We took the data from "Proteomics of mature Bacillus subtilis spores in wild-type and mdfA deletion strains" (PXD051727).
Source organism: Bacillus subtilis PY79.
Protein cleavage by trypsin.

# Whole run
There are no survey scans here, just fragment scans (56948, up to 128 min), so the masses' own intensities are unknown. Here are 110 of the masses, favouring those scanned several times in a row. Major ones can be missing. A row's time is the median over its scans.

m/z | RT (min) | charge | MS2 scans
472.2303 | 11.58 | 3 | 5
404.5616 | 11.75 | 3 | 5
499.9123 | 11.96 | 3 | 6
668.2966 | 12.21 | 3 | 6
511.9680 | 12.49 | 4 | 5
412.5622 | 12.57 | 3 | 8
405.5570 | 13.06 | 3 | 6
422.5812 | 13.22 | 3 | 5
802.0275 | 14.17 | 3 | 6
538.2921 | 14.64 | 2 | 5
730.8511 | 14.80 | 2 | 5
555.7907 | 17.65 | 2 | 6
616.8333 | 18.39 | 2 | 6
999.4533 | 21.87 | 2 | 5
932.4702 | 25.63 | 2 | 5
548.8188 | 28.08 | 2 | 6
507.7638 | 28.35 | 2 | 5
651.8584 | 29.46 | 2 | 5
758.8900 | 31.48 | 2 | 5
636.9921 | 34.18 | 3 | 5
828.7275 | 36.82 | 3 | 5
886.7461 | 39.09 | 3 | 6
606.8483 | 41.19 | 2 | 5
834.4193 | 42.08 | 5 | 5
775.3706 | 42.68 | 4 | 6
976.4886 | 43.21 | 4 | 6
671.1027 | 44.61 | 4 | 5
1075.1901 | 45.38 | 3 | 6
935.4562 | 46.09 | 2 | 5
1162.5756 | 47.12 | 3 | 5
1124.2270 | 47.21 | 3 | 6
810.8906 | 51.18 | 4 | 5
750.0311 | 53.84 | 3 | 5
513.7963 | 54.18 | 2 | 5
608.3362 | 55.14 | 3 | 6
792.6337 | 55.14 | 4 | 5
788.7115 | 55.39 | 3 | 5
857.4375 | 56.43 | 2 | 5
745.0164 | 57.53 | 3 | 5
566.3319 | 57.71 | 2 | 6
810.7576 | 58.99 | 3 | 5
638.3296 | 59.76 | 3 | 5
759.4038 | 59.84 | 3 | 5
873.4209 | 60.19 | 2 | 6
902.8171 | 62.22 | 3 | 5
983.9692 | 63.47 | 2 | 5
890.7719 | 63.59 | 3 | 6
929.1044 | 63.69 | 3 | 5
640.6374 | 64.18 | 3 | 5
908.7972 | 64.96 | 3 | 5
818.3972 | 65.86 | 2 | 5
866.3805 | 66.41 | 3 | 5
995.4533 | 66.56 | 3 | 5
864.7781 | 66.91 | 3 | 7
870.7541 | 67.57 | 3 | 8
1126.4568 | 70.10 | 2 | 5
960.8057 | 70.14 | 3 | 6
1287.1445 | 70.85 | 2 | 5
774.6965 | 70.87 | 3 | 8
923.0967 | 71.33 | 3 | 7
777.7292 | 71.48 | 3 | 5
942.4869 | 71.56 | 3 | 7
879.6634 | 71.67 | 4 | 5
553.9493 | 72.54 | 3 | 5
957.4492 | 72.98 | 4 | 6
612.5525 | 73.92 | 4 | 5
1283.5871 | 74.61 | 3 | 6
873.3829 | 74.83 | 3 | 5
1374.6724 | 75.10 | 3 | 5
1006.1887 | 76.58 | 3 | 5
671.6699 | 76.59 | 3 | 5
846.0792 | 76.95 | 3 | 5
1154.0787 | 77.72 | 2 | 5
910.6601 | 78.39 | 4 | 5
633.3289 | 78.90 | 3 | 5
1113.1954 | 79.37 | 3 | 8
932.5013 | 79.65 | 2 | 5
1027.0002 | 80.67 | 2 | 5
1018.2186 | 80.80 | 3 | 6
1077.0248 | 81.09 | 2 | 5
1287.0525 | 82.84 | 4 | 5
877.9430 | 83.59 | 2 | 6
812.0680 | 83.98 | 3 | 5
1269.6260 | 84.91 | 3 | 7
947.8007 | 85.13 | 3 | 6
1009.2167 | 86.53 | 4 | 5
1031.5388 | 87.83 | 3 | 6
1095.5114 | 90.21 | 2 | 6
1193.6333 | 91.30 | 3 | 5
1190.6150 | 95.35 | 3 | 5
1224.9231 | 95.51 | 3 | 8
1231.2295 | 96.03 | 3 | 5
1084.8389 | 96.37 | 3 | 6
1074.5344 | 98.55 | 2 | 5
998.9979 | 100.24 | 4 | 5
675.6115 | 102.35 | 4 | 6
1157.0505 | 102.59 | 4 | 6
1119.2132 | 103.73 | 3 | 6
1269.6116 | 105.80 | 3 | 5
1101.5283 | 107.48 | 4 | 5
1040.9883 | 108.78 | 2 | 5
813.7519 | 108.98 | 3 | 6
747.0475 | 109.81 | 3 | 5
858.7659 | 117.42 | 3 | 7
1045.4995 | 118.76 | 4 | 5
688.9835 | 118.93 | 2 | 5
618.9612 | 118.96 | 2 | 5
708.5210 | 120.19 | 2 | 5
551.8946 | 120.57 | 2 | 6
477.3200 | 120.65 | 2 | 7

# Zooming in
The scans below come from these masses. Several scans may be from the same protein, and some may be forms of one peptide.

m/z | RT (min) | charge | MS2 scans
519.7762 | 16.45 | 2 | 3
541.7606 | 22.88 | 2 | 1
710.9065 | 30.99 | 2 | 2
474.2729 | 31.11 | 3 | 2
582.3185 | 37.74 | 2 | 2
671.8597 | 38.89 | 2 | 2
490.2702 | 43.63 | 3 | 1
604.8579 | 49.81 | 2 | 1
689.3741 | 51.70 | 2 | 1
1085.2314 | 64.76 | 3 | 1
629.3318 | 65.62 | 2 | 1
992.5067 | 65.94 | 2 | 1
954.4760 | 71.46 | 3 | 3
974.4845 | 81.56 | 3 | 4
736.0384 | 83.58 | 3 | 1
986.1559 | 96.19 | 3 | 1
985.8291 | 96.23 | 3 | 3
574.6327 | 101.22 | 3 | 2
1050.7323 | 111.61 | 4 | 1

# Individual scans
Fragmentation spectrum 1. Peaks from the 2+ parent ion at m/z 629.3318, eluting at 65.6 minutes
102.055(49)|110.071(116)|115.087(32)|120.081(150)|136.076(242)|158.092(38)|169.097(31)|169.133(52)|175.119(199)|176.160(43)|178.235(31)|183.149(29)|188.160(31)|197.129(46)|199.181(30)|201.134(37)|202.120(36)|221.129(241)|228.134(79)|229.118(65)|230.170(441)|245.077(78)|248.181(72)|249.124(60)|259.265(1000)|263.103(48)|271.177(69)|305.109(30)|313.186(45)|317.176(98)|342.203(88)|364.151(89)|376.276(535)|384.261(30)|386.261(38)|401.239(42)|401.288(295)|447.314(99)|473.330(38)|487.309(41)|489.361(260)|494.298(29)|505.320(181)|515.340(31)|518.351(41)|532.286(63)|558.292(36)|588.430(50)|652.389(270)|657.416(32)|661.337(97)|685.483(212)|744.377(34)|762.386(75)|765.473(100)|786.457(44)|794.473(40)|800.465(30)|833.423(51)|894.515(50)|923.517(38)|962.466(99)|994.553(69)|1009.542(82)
Putative peptide: TFDELFEK[+229.1629]
Est. probability: 99%
Peak assignments: y1 (376.276), y2 (505.320), y3 (652.389), y4 (765.473), y5 (894.515), y6 (1009.542), b2 (249.124), b3 (364.151), y2-H2O (487.309), a2 (221.129), E immonium (102.055), F immonium (120.081), cleaved tag (230.170)

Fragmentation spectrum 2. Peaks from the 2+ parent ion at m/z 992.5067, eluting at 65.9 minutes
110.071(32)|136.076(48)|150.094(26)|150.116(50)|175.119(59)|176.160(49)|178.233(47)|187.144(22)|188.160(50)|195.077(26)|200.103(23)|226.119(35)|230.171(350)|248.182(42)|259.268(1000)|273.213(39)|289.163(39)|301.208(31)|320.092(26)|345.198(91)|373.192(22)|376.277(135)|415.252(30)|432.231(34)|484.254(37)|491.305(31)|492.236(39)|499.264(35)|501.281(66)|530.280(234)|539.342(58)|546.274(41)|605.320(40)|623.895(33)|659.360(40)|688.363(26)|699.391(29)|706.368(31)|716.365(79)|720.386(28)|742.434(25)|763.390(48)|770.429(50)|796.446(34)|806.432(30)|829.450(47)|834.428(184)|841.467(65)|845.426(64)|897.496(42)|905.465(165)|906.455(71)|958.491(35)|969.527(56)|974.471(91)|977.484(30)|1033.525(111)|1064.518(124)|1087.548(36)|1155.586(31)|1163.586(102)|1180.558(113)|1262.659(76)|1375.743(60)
Putative peptide: [+229.1629]-ANDWIEETGAEYK[+229.1629]
Est. probability: 99%
Peak assignments: y1 (376.277), y2 (539.342), y5 (796.446), y6 (897.496), y8 (1155.586), b1 (301.208), b2 (415.252), b3 (530.280), b4 (716.365), b5 (829.450), b6 (958.491), b7 (1087.548), a1 (273.213), a4 (688.363), Y immonium (136.076), cleaved tag (230.171)

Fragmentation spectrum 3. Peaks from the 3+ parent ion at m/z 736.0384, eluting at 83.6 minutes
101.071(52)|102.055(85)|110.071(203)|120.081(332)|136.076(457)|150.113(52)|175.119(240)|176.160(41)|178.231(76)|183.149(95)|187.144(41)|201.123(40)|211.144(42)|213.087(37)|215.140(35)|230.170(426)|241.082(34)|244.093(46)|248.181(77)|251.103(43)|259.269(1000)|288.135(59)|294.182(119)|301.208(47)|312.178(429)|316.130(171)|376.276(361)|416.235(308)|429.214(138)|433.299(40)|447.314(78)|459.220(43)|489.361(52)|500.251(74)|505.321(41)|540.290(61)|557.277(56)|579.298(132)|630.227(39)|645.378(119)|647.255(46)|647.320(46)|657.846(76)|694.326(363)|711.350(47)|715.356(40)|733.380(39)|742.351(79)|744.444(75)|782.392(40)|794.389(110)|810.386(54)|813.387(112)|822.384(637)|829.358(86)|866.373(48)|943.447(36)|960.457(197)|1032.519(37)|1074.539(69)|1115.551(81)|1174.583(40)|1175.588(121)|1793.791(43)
Putative peptide: [+229.1629]-AN[+0.9840]YDQPLTIFASDIDHR
Est. probability: 99%
Peak assignments: y1 (175.119), y2 (312.178), y4 (540.290), y6 (742.351), y7 (813.387), y8 (960.457), y10 (1174.583), b1 (301.208), b2 (416.235), b3 (579.298), b4 (694.326), b5 (822.384), b7 (1032.519), b8-H2O (1115.551), a5 (794.389), int(PL-CO) (183.149), int(LT-CO) (187.144), int(PL) (211.144), int(LT) (215.140), int(DQ) (244.093), Q immonium (101.071), H immonium (110.071), F immonium (120.081), Y immonium (136.076), cleaved tag (230.170)

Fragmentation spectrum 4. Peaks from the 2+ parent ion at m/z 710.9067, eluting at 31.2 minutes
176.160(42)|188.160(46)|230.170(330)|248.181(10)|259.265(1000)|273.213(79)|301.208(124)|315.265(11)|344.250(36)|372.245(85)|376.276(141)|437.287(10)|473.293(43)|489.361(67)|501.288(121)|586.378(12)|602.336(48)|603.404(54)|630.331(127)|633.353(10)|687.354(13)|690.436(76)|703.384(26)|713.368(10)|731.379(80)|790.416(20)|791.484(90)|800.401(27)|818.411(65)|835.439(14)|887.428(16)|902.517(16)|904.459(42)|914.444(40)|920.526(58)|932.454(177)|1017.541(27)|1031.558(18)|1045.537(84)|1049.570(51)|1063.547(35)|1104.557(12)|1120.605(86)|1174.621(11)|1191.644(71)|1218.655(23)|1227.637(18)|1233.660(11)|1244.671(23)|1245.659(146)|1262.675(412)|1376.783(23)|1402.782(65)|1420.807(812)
Putative peptide: [+229.1629]-AAEETSNLK[+229.1629]
Est. probability: 99%
Peak assignments: y1 (376.276), y2 (489.361), y3 (603.404), y4 (690.436), y5 (791.484), y6 (920.526), y7 (1049.570), y8 (1120.605), b1 (301.208), b2 (372.245), b3 (501.288), b4 (630.331), b5 (731.379), b6 (818.411), b7 (932.454), b8 (1045.537), y3-NH3 (586.378), y6-H2O (902.517), y7-H2O (1031.558), b5-H2O (713.368), b6-H2O (800.401), b7-H2O (914.444), a1 (273.213), a2 (344.250), a3 (473.293), a4 (602.336), a5 (703.384), a6 (790.416), a7 (904.459), a8 (1017.541), p (1420.807), cleaved tag (230.170)

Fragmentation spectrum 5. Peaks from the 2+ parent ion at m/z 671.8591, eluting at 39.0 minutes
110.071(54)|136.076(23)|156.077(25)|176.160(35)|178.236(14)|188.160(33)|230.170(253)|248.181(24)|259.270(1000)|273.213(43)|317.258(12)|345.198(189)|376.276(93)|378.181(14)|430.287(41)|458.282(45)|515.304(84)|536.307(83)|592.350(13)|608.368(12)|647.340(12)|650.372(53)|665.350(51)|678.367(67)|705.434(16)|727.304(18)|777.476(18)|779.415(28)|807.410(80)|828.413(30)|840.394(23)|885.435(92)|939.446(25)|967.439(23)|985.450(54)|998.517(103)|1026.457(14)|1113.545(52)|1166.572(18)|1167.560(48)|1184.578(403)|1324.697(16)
Putative peptide: [+229.1629]-DLGYEC[+57.0215]K[+229.1629]
Est. probability: 99%
Peak assignments: y1 (376.276), y2 (536.307), y3 (665.350), y4 (828.413), y5 (885.435), y6 (998.517), b1 (345.198), b2 (458.282), b3 (515.304), b4 (678.367), b5 (807.410), b6 (967.439), y3-H2O (647.340), a2 (430.287), a4 (650.372), a5 (779.415), a6 (939.446), Y immonium (136.076), cleaved tag (230.170)

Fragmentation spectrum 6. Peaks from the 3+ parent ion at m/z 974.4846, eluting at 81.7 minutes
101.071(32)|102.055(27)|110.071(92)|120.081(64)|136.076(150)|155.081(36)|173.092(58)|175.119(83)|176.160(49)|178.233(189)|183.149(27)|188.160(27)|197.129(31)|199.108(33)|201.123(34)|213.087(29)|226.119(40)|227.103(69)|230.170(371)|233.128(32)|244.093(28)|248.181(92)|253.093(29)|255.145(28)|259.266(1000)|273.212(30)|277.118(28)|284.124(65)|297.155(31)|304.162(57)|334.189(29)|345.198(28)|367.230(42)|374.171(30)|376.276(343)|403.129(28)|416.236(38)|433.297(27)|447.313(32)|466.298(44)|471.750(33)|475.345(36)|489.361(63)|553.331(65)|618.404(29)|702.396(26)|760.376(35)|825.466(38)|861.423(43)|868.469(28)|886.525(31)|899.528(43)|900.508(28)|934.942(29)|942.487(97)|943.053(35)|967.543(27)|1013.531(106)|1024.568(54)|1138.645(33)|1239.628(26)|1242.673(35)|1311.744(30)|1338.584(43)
Putative peptide: [+229.1629]-HVSPYEAPEFEYQDVDVSLITPR at M+1
Est. probability: 70%
Alternative assignments: [+229.1629]-HVSPYEAPEFEYQ[+0.9840]DVDVSLITPR [10%]
The 1 Da shift has two readings: isotope or deamidation.
Peak assignments for the leading candidate: y1 (175.119), y8 (900.508), y11 (1242.673), b1 (367.230), b2 (466.298), b3 (553.331), b6 (942.487), b6^2+ (471.750), b7 (1013.531), b9 (1239.628), y2-NH3 (255.145), Q immonium (101.071), E immonium (102.055), H immonium (110.071), F immonium (120.081), Y immonium (136.076), cleaved tag (230.170)

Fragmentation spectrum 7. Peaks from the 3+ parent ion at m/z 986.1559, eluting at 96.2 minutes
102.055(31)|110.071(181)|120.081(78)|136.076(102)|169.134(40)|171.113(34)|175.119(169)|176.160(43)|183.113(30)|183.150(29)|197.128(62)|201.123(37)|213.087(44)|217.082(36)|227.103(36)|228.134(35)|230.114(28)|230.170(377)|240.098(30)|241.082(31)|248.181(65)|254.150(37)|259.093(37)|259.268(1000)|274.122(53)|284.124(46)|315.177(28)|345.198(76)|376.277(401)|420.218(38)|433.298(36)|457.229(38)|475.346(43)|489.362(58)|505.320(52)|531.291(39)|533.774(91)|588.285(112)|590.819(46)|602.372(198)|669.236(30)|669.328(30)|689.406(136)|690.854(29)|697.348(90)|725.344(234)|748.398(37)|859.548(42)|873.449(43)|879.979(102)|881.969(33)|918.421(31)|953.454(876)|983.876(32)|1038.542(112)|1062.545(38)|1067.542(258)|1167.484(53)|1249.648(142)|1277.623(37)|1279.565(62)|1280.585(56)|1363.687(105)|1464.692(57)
Putative peptide: [+229.1629]-N[+0.9840]NEHLDILSNIAIIC[+57.0215]SEEENIER at M+1
Est. probability: 65%
Peak assignments: y1 (175.119), y4 (531.291), y7 (918.421), b1 (345.198), b3 (588.285), b4 (725.344), b6 (953.454), b7^2+ (533.774), b10^2+ (690.854), b10-NH3 (1363.687), a4 (697.348), E immonium (102.055), H immonium (110.071), cleaved tag (230.170)

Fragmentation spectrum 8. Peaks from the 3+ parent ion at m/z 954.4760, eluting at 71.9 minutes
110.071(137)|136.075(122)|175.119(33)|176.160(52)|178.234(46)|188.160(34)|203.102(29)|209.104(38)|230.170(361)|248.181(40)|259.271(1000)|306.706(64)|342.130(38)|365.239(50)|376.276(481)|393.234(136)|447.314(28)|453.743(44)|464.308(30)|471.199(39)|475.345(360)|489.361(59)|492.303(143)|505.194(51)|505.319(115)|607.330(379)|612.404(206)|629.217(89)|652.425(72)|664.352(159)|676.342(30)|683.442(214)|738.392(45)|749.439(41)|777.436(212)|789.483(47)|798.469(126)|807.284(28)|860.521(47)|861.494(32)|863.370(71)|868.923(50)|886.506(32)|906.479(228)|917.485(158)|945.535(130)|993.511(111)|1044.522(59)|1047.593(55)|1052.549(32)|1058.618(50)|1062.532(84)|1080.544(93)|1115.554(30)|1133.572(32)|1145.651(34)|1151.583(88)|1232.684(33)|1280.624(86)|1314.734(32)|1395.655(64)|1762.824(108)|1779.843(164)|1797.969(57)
Putative peptide: [+229.1629]-YVN[+0.9840]GLESSAEDM[+15.9949]SSSLFDAHVK[+229.1629]
Est. probability: 90%
Peak assignments: y1 (376.276), y2 (475.345), y3 (612.404), y3^2+ (306.706), y4 (683.442), y5 (798.469), y6 (945.535), y7 (1058.618), y8 (1145.651), y9 (1232.684), b1 (393.234), b2 (492.303), b3 (607.330), b4 (664.352), b5 (777.436), b6 (906.479), b7 (993.511), b8 (1080.544), b9 (1151.583), b10 (1280.624), b11 (1395.655), b8-H2O (1062.532), b9-H2O (1133.572), a1 (365.239), a2 (464.308), a5 (749.439), a8 (1052.549), int(AH) (209.104), int(FDAH) (471.199), H immonium (110.071), Y immonium (136.075), cleaved tag (230.170)

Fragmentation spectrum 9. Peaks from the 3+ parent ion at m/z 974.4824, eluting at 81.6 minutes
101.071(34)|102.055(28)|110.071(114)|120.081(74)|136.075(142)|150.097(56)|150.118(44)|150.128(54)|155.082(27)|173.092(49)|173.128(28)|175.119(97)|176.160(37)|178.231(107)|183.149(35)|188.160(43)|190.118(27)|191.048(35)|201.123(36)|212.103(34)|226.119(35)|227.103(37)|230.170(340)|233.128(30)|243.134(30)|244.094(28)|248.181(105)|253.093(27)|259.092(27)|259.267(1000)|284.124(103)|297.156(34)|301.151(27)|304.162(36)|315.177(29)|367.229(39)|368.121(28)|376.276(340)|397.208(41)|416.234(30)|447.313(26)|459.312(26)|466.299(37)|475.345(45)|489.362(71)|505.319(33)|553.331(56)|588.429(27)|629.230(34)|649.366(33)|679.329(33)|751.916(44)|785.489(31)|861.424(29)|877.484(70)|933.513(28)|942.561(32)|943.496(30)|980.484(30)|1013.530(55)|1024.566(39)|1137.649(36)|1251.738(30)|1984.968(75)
Putative peptide: [+229.1629]-HVSPYEAPEFEYQ[+0.9840]DVDVSLITPR
Est. probability: 30%
Alternative assignments: [+229.1629]-HVSPYEAPEFEYQDVDVSLITPR at M+1 [15%]
The 1 Da shift has two readings: isotope or deamidation.
Peak assignments for the leading candidate: y1 (175.119), y7 (785.489), b1 (367.229), b2 (466.299), b3 (553.331), b7 (1013.530), E immonium (102.055), H immonium (110.071), F immonium (120.081), Y immonium (136.075), cleaved tag (230.170)

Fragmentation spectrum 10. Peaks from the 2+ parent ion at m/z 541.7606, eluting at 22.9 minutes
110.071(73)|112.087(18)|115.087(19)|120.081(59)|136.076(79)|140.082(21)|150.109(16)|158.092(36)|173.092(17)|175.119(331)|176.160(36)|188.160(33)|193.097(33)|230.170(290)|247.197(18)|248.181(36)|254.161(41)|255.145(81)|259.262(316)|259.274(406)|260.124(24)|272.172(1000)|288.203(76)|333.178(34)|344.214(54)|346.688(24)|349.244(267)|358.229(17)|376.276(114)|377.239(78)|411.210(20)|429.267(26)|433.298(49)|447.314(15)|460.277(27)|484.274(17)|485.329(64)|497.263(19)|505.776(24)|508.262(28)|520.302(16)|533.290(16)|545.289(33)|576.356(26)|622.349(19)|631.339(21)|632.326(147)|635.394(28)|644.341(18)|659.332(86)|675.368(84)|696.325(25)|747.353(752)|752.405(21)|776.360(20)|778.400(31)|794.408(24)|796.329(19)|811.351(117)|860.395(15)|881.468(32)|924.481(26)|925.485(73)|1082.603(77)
Putative peptide: [+229.1629]-FM[+15.9949]GDDPR
Est. probability: 95%
Peak assignments: y1 (175.119), y2 (272.172), b1 (377.239), b4 (696.325), b5 (811.351), y1-NH3 (158.092), y2-H2O (254.161), y2-NH3 (255.145), b2-CH4SO (460.277), b4-CH4SO (632.326), b5-CH4SO (747.353), a1 (349.244), R-NH3 immonium (112.087), F immonium (120.081), cleaved tag (230.170)

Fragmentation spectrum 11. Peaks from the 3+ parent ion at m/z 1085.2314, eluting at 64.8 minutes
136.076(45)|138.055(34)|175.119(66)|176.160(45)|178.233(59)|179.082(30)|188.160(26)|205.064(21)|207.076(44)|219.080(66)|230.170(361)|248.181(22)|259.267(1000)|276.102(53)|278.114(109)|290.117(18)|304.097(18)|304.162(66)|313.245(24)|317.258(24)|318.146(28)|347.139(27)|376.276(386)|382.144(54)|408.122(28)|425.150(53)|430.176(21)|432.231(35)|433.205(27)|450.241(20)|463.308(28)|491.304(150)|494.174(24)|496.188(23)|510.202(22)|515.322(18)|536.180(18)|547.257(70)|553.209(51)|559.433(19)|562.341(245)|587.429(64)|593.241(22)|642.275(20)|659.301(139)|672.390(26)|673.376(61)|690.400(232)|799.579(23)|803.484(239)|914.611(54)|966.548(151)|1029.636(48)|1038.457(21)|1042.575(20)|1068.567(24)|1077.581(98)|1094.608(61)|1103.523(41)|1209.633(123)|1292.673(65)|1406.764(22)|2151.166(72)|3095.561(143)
Putative peptide: [+229.1629]-K[+229.1629]IVDDEEETK[+229.1629]FETTLEPEEER
Est. probability: 90%
Peak assignments: y1 (175.119), y2 (304.162), y3 (433.205), y5 (659.301), y9 (1103.523), b1 (587.429), b3 (799.579), b4 (914.611), b5 (1029.636), b5^2+ (515.322), b12 (2151.166), y5-NH3 (642.275), a1 (559.433), cleaved tag (230.170)

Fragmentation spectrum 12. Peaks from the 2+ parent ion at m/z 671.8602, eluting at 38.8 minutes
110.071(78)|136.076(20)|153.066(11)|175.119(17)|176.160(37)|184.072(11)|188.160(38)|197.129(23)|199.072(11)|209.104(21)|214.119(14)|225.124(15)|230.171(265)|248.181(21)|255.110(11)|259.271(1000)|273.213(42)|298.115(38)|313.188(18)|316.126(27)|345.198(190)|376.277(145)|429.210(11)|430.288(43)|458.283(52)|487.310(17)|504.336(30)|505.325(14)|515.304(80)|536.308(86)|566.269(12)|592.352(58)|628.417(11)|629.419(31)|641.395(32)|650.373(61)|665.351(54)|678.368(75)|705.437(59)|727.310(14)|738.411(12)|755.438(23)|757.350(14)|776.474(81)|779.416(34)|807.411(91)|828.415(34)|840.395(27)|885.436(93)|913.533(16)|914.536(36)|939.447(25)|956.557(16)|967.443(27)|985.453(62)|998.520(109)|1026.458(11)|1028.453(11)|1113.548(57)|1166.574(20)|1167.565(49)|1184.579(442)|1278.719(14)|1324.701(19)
The same precursor as scan 5 and at about the same time. Recurring here: scan 5's b5, b6, y1, y2, y3, y4, y5 and y6.
Putative peptide: [+229.1629]-DLGYEC[+57.0215]K[+229.1629]
Est. probability: 99%
Peak assignments: y1 (376.277), y2 (536.308), y3 (665.351), y4 (828.415), y5 (885.436), y6 (998.520), b1 (345.198), b2 (458.283), b3 (515.304), b4 (678.368), b5 (807.411), b6 (967.443), a2 (430.288), a3 (487.310), a4 (650.373), a5 (779.416), a6 (939.447), Y immonium (136.076), cleaved tag (230.171)

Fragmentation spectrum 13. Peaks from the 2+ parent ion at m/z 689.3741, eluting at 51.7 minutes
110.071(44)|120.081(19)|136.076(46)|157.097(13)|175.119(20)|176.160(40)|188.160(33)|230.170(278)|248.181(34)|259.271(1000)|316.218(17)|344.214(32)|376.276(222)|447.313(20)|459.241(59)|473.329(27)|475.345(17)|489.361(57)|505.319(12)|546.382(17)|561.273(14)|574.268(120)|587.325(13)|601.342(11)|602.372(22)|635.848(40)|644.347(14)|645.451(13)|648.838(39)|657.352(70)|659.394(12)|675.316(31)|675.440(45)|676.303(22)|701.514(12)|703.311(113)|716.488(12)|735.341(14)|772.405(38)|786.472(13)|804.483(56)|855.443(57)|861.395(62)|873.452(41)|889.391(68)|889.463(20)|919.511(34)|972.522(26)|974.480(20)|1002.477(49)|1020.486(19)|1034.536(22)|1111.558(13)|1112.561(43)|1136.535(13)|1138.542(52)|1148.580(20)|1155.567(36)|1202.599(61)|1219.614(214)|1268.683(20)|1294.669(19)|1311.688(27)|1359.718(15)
Putative peptide: [+229.1629]-NDDEWLK[+229.1629]
Est. probability: 99%
Peak assignments: y1 (376.276), y2 (489.361), y3 (675.440), y4 (804.483), y5 (919.511), y6 (1034.536), b1 (344.214), b2 (459.241), b3 (574.268), b4 (703.311), b5 (889.391), b6 (1002.477), y4-H2O (786.472), a1 (316.218), a4 (675.316), a5 (861.395), a6 (974.480), cleaved tag (230.170)

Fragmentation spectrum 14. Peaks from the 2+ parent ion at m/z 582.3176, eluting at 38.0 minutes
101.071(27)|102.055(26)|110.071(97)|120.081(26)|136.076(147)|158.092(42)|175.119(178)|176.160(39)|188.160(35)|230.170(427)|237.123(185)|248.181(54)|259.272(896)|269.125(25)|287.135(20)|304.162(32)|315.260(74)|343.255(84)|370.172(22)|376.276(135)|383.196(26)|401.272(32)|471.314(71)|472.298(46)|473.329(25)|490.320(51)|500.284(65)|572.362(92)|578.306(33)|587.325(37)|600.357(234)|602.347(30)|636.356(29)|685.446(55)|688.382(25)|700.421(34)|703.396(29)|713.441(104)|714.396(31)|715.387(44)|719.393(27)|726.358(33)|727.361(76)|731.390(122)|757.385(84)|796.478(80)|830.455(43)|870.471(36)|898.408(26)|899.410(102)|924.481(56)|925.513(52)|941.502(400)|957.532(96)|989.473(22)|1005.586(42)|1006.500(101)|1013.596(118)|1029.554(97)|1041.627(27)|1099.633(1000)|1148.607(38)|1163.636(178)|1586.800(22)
Putative peptide: [+229.1629]-IQELM[+15.9949]ER
Est. probability: 90%
Peak assignments: y1 (175.119), y2 (304.162), b1 (343.255), b2 (471.314), b3 (600.357), b4 (713.441), y1-NH3 (158.092), y2-NH3 (287.135), y4-CH4SO (500.284), y6-CH4SO (757.385), b5-CH4SO (796.478), a1 (315.260), a3 (572.362), a4 (685.446), p (1163.636), Q immonium (101.071), E immonium (102.055), cleaved tag (230.170)

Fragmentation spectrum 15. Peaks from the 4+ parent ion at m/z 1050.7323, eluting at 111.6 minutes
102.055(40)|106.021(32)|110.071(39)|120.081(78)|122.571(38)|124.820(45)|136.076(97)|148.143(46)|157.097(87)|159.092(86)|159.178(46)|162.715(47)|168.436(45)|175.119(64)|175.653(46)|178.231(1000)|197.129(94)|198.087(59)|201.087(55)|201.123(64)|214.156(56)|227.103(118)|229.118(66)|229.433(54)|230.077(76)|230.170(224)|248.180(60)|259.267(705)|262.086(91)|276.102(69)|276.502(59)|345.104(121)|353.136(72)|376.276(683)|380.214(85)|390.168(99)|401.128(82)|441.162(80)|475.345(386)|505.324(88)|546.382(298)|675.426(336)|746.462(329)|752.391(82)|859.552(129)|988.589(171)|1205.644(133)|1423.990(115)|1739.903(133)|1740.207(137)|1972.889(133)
Putative peptide: not identified

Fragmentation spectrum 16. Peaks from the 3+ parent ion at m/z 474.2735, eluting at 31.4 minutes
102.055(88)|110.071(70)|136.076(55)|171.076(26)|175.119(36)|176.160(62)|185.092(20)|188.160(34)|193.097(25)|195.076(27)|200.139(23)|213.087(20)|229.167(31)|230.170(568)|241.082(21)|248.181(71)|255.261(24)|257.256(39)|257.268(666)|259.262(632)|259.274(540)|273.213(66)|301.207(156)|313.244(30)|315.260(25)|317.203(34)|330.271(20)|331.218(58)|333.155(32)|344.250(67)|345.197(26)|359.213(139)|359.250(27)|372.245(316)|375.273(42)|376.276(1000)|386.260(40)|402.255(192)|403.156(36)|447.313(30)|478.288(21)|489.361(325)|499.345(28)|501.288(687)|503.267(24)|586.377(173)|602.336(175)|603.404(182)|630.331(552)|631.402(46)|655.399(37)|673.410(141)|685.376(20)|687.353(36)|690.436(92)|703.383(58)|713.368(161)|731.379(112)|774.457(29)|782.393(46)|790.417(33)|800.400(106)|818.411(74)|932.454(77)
Same neutral mass as scan 4, at another charge and at about the same time. The peaks in common include scan 4's b4, b5, b6, b7, y1, y2, y3 and y4.
Putative peptide: [+229.1629]-AAEETSNLK[+229.1629]
Est. probability: 99%
Peak assignments: y1 (376.276), y2 (489.361), y3 (603.404), y4 (690.436), b1 (301.207), b2 (372.245), b3 (501.288), b4 (630.331), b5 (731.379), b6 (818.411), b7 (932.454), y1-NH3 (359.250), y3-NH3 (586.377), y4-NH3 (673.410), y5-NH3 (774.457), b5-H2O (713.368), b6-H2O (800.400), a1 (273.213), a2 (344.250), a4 (602.336), a5 (703.383), a6 (790.417), E immonium (102.055), cleaved tag (230.170)

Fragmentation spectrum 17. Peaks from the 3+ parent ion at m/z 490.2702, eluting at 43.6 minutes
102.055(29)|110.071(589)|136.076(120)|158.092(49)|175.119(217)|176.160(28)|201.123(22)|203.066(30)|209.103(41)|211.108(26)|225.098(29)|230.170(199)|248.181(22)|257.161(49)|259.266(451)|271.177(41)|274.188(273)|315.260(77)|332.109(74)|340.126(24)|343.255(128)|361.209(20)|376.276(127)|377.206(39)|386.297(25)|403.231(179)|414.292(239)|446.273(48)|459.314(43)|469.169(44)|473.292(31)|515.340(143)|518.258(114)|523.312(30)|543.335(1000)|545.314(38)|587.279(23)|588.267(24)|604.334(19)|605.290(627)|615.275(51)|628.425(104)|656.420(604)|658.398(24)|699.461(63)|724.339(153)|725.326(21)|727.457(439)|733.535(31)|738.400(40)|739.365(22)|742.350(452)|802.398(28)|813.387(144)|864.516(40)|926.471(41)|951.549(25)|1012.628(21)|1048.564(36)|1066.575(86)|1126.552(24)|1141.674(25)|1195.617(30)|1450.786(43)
Putative peptide: [+229.1629]-LAELAHSDEVR
Est. probability: 99%
Peak assignments: y1 (175.119), y2 (274.188), y3 (403.231), y4 (518.258), y5 (605.290), y6 (742.350), y7 (813.387), y8 (926.471), y10 (1126.552), b1 (343.255), b2 (414.292), b3 (543.335), b4 (656.420), b5 (727.457), b6 (864.516), b7 (951.549), b8 (1066.575), b9 (1195.617), y1-NH3 (158.092), y2-NH3 (257.161), y5-H2O (587.279), y5-NH3 (588.267), y6-H2O (724.339), y6-NH3 (725.326), b8-H2O (1048.564), a1 (315.260), a2 (386.297), a3 (515.340), a4 (628.425), a5 (699.461), int(SD) (203.066), int(AH) (209.103), int(HS) (225.098), int(SDE) (332.109), int(HSD) (340.126), int(HSDE) (469.169), E immonium (102.055), H immonium (110.071), cleaved tag (230.170)

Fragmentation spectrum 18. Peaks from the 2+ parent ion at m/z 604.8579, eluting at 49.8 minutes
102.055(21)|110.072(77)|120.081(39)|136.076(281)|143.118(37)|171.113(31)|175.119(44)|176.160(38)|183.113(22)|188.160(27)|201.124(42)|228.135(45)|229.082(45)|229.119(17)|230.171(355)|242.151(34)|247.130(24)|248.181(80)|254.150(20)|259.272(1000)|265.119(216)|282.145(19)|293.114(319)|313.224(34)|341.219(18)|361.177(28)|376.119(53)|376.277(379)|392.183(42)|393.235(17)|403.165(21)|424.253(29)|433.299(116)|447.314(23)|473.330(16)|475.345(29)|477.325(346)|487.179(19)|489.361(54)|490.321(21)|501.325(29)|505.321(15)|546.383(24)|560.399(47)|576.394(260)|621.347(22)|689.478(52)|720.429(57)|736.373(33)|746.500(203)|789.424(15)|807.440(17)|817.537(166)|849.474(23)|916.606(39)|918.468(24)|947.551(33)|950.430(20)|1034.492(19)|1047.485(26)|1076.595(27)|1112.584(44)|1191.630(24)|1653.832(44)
Putative peptide: YEVAGLVTK[+229.1629]
Est. probability: 99%
Peak assignments: y1 (376.277), y2 (477.325), y3 (576.394), y4 (689.478), y5 (746.500), y6 (817.537), y7 (916.606), b2 (293.114), b3 (392.183), a2 (265.119), int(VA-CO) (143.118), int(VA) (171.113), int(VT-H2O) (183.113), int(VT) (201.124), int(VAG) (228.135), int(EV) (229.119), int(AGL) (242.151), int(VAGL) (341.219), E immonium (102.055), Y immonium (136.076), cleaved tag (230.171)

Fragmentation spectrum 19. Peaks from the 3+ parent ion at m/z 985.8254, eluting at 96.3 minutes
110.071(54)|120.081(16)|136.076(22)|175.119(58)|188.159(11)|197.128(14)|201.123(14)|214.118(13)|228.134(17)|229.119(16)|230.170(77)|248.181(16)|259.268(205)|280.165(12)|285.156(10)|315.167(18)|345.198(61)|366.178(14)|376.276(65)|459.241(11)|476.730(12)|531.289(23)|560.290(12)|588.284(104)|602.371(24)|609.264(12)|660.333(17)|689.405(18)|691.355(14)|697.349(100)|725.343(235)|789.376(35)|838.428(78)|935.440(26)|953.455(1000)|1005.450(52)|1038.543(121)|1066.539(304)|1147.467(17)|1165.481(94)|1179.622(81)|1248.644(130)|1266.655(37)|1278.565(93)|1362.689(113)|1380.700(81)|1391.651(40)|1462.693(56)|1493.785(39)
Putative peptide: [+229.1629]-N[+0.9840]NEHLDILSNIAIIC[+57.0215]SEEENIER
Est. probability: 98%
Peak assignments: y1 (175.119), y4 (531.289), y5 (660.333), y6 (789.376), y8 (1005.450), y9 (1165.481), y10 (1278.565), y11 (1391.651), y12 (1462.693), b1 (345.198), b2 (459.241), b3 (588.284), b4 (725.343), b5 (838.428), b6 (953.455), b7 (1066.539), b8 (1179.622), b9 (1266.655), b10 (1380.700), b11 (1493.785), y9-H2O (1147.467), b6-H2O (935.440), b9-H2O (1248.644), b10-H2O (1362.689), a3 (560.290), a4 (697.349), a7 (1038.543), int(LS) (201.123), int(NI) (228.134), int(LD) (229.119), int(LSN) (315.167), int(HLD) (366.178), H immonium (110.071), cleaved tag (230.170)

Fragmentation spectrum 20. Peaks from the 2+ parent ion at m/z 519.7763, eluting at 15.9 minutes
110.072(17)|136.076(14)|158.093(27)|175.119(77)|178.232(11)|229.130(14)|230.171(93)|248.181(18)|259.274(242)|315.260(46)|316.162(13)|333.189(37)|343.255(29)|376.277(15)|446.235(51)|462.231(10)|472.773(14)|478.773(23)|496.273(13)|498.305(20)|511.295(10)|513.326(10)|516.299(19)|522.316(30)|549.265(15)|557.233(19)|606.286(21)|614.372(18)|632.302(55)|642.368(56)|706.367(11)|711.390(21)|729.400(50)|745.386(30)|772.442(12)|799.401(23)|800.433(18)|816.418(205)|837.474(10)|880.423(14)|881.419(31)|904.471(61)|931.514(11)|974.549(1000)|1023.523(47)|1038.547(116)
Putative peptide: [+229.1629]-LM[+15.9949]SESAR
Est. probability: 90%
Peak assignments: y1 (175.119), y3 (333.189), y4 (462.231), y5 (549.265), b1 (343.255), b4 (706.367), y1-NH3 (158.093), y2-NH3 (229.130), y3-NH3 (316.162), y6-CH4SO (632.302), b3-CH4SO (513.326), b4-CH4SO (642.368), b5-CH4SO (729.400), b6-CH4SO (800.433), a1 (315.260), p (1038.547), cleaved tag (230.171)

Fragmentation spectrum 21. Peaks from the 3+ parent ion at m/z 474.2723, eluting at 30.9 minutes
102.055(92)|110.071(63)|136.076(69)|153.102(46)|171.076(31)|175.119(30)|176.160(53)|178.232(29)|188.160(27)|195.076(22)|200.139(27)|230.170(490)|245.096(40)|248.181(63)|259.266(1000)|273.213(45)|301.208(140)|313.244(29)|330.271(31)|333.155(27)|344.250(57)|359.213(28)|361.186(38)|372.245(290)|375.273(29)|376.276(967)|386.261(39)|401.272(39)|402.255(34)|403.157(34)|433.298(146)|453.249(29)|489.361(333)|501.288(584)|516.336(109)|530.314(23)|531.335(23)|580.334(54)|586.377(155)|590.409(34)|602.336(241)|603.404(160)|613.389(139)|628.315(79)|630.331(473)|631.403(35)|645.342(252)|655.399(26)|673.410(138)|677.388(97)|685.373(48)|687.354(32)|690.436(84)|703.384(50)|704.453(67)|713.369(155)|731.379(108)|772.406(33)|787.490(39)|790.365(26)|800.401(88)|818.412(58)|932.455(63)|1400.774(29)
The same precursor as scan 16. Shared peaks include that scan's b4, b5, b6, b7, y1, y2, y3 and y4.
Putative peptide: [+229.1629]-AAEETSNLK[+229.1629]
Est. probability: 99%
Peak assignments: y1 (376.276), y2 (489.361), y3 (603.404), y4 (690.436), b1 (301.208), b2 (372.245), b3 (501.288), b4 (630.331), b5 (731.379), b6 (818.412), b7 (932.455), y3-NH3 (586.377), y4-NH3 (673.410), b5-H2O (713.369), b6-H2O (800.401), a1 (273.213), a2 (344.250), a4 (602.336), a5 (703.384), E immonium (102.055), cleaved tag (230.170)

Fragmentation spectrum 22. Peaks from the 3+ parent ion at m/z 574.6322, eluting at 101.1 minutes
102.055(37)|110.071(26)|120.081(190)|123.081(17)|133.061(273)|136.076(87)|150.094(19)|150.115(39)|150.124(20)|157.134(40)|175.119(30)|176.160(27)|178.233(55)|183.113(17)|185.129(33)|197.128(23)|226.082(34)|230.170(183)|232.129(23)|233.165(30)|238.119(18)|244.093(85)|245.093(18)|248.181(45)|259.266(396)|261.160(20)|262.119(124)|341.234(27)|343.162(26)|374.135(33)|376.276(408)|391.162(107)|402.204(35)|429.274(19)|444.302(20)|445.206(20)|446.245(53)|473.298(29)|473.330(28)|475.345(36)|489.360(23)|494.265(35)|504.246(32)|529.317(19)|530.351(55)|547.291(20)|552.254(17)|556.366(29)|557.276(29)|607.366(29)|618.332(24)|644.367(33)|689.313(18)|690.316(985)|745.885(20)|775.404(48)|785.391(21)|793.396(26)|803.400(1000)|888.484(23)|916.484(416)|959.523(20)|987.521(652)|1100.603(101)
Putative peptide: [+229.1629]-SEEDLIAIFNEVN
Est. probability: 99%
Peak assignments: y1 (133.061), y2 (232.129), b2 (446.245), b4 (690.316), b5 (803.400), b6 (916.484), b7 (987.521), b8 (1100.603), y3-H2O (343.162), b3-H2O (557.276), b5-H2O (785.391), a3 (547.291), a5 (775.404), a6 (888.484), a7 (959.523), int(IA-CO) (157.134), int(IA) (185.129), int(NE-H2O) (226.082), int(IF-CO) (233.165), int(NE) (244.093), int(IF) (261.160), int(FN) (262.119), int(FNE) (391.162), int(IFNE) (504.246), E immonium (102.055), F immonium (120.081), cleaved tag (230.170)

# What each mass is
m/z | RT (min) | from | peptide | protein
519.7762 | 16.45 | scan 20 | [+229.1629]-LM[+15.9949]SESAR | sdhA
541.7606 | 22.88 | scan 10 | [+229.1629]-FM[+15.9949]GDDPR | sdhA
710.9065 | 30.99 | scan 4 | [+229.1629]-AAEETSNLK[+229.1629] | yhjR
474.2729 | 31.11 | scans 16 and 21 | [+229.1629]-AAEETSNLK[+229.1629] | yhjR
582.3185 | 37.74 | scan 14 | [+229.1629]-IQELM[+15.9949]ER | sdhA
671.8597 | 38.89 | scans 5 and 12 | [+229.1629]-DLGYEC[+57.0215]K[+229.1629] | ypsC
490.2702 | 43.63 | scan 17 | [+229.1629]-LAELAHSDEVR | yhjR
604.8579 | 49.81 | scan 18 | YEVAGLVTK[+229.1629] | sdhA
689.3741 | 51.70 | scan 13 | [+229.1629]-NDDEWLK[+229.1629] | sdhA
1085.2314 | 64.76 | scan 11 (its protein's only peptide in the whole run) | [+229.1629]-K[+229.1629]IVDDEEETK[+229.1629]FETTLEPEEER | ytxO (rests on one peptide)
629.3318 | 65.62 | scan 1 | TFDELFEK[+229.1629] | ypsC
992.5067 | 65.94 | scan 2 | [+229.1629]-ANDWIEETGAEYK[+229.1629] | ypsC
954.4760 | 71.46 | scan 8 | [+229.1629]-YVN[+0.9840]GLESSAEDM[+15.9949]SSSLFDAHVK[+229.1629] | sdhA
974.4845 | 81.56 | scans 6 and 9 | [+229.1629]-HVSPYEAPEFEYQDVDVSLITPR at M+1 (uncertain) | sdhA, if the peptide is right
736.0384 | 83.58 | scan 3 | [+229.1629]-AN[+0.9840]YDQPLTIFASDIDHR | ypsC
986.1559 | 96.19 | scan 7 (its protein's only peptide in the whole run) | [+229.1629]-N[+0.9840]NEHLDILSNIAIIC[+57.0215]SEEENIER at M+1 (uncertain) | mtlF, if the peptide is right (rests on one peptide)
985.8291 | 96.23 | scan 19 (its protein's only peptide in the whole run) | [+229.1629]-N[+0.9840]NEHLDILSNIAIIC[+57.0215]SEEENIER | mtlF (rests on one peptide)
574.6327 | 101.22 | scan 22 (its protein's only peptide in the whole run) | [+229.1629]-SEEDLIAIFNEVN | mtlF (rests on one peptide)
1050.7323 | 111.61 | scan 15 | not assigned | -

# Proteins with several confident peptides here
- Scans 1, 2, 3, 5 and 12: 4 peptides of Putative RNA methyltransferase YpsC (ypsC, P50840). These scans cover residues 24-30, 69-76, 128-140 and 248-264 of its 385 residues.
- Scans 4, 16, 17 and 21: 2 peptides of Uncharacterized protein YhjR (yhjR, O07572). These scans cover residues 39-49 and 111-119 of its 145 residues.
- Scans 8, 10, 13, 14, 18 and 20: 6 peptides of Succinate dehydrogenase flavoprotein subunit (sdhA, P08065). These scans cover residues 146-154, 248-254, 335-341, 409-430, 479-485 and 541-547 of its 586 residues. Scans 6 and 9 may belong here too.
- Scans 19 and 22: 2 peptides of Mannitol-specific phosphotransferase enzyme IIA component (mtlF, C0H3V2). These scans cover residues 103-125 and 131-143 of its 143 residues. Scan 7 may belong here too.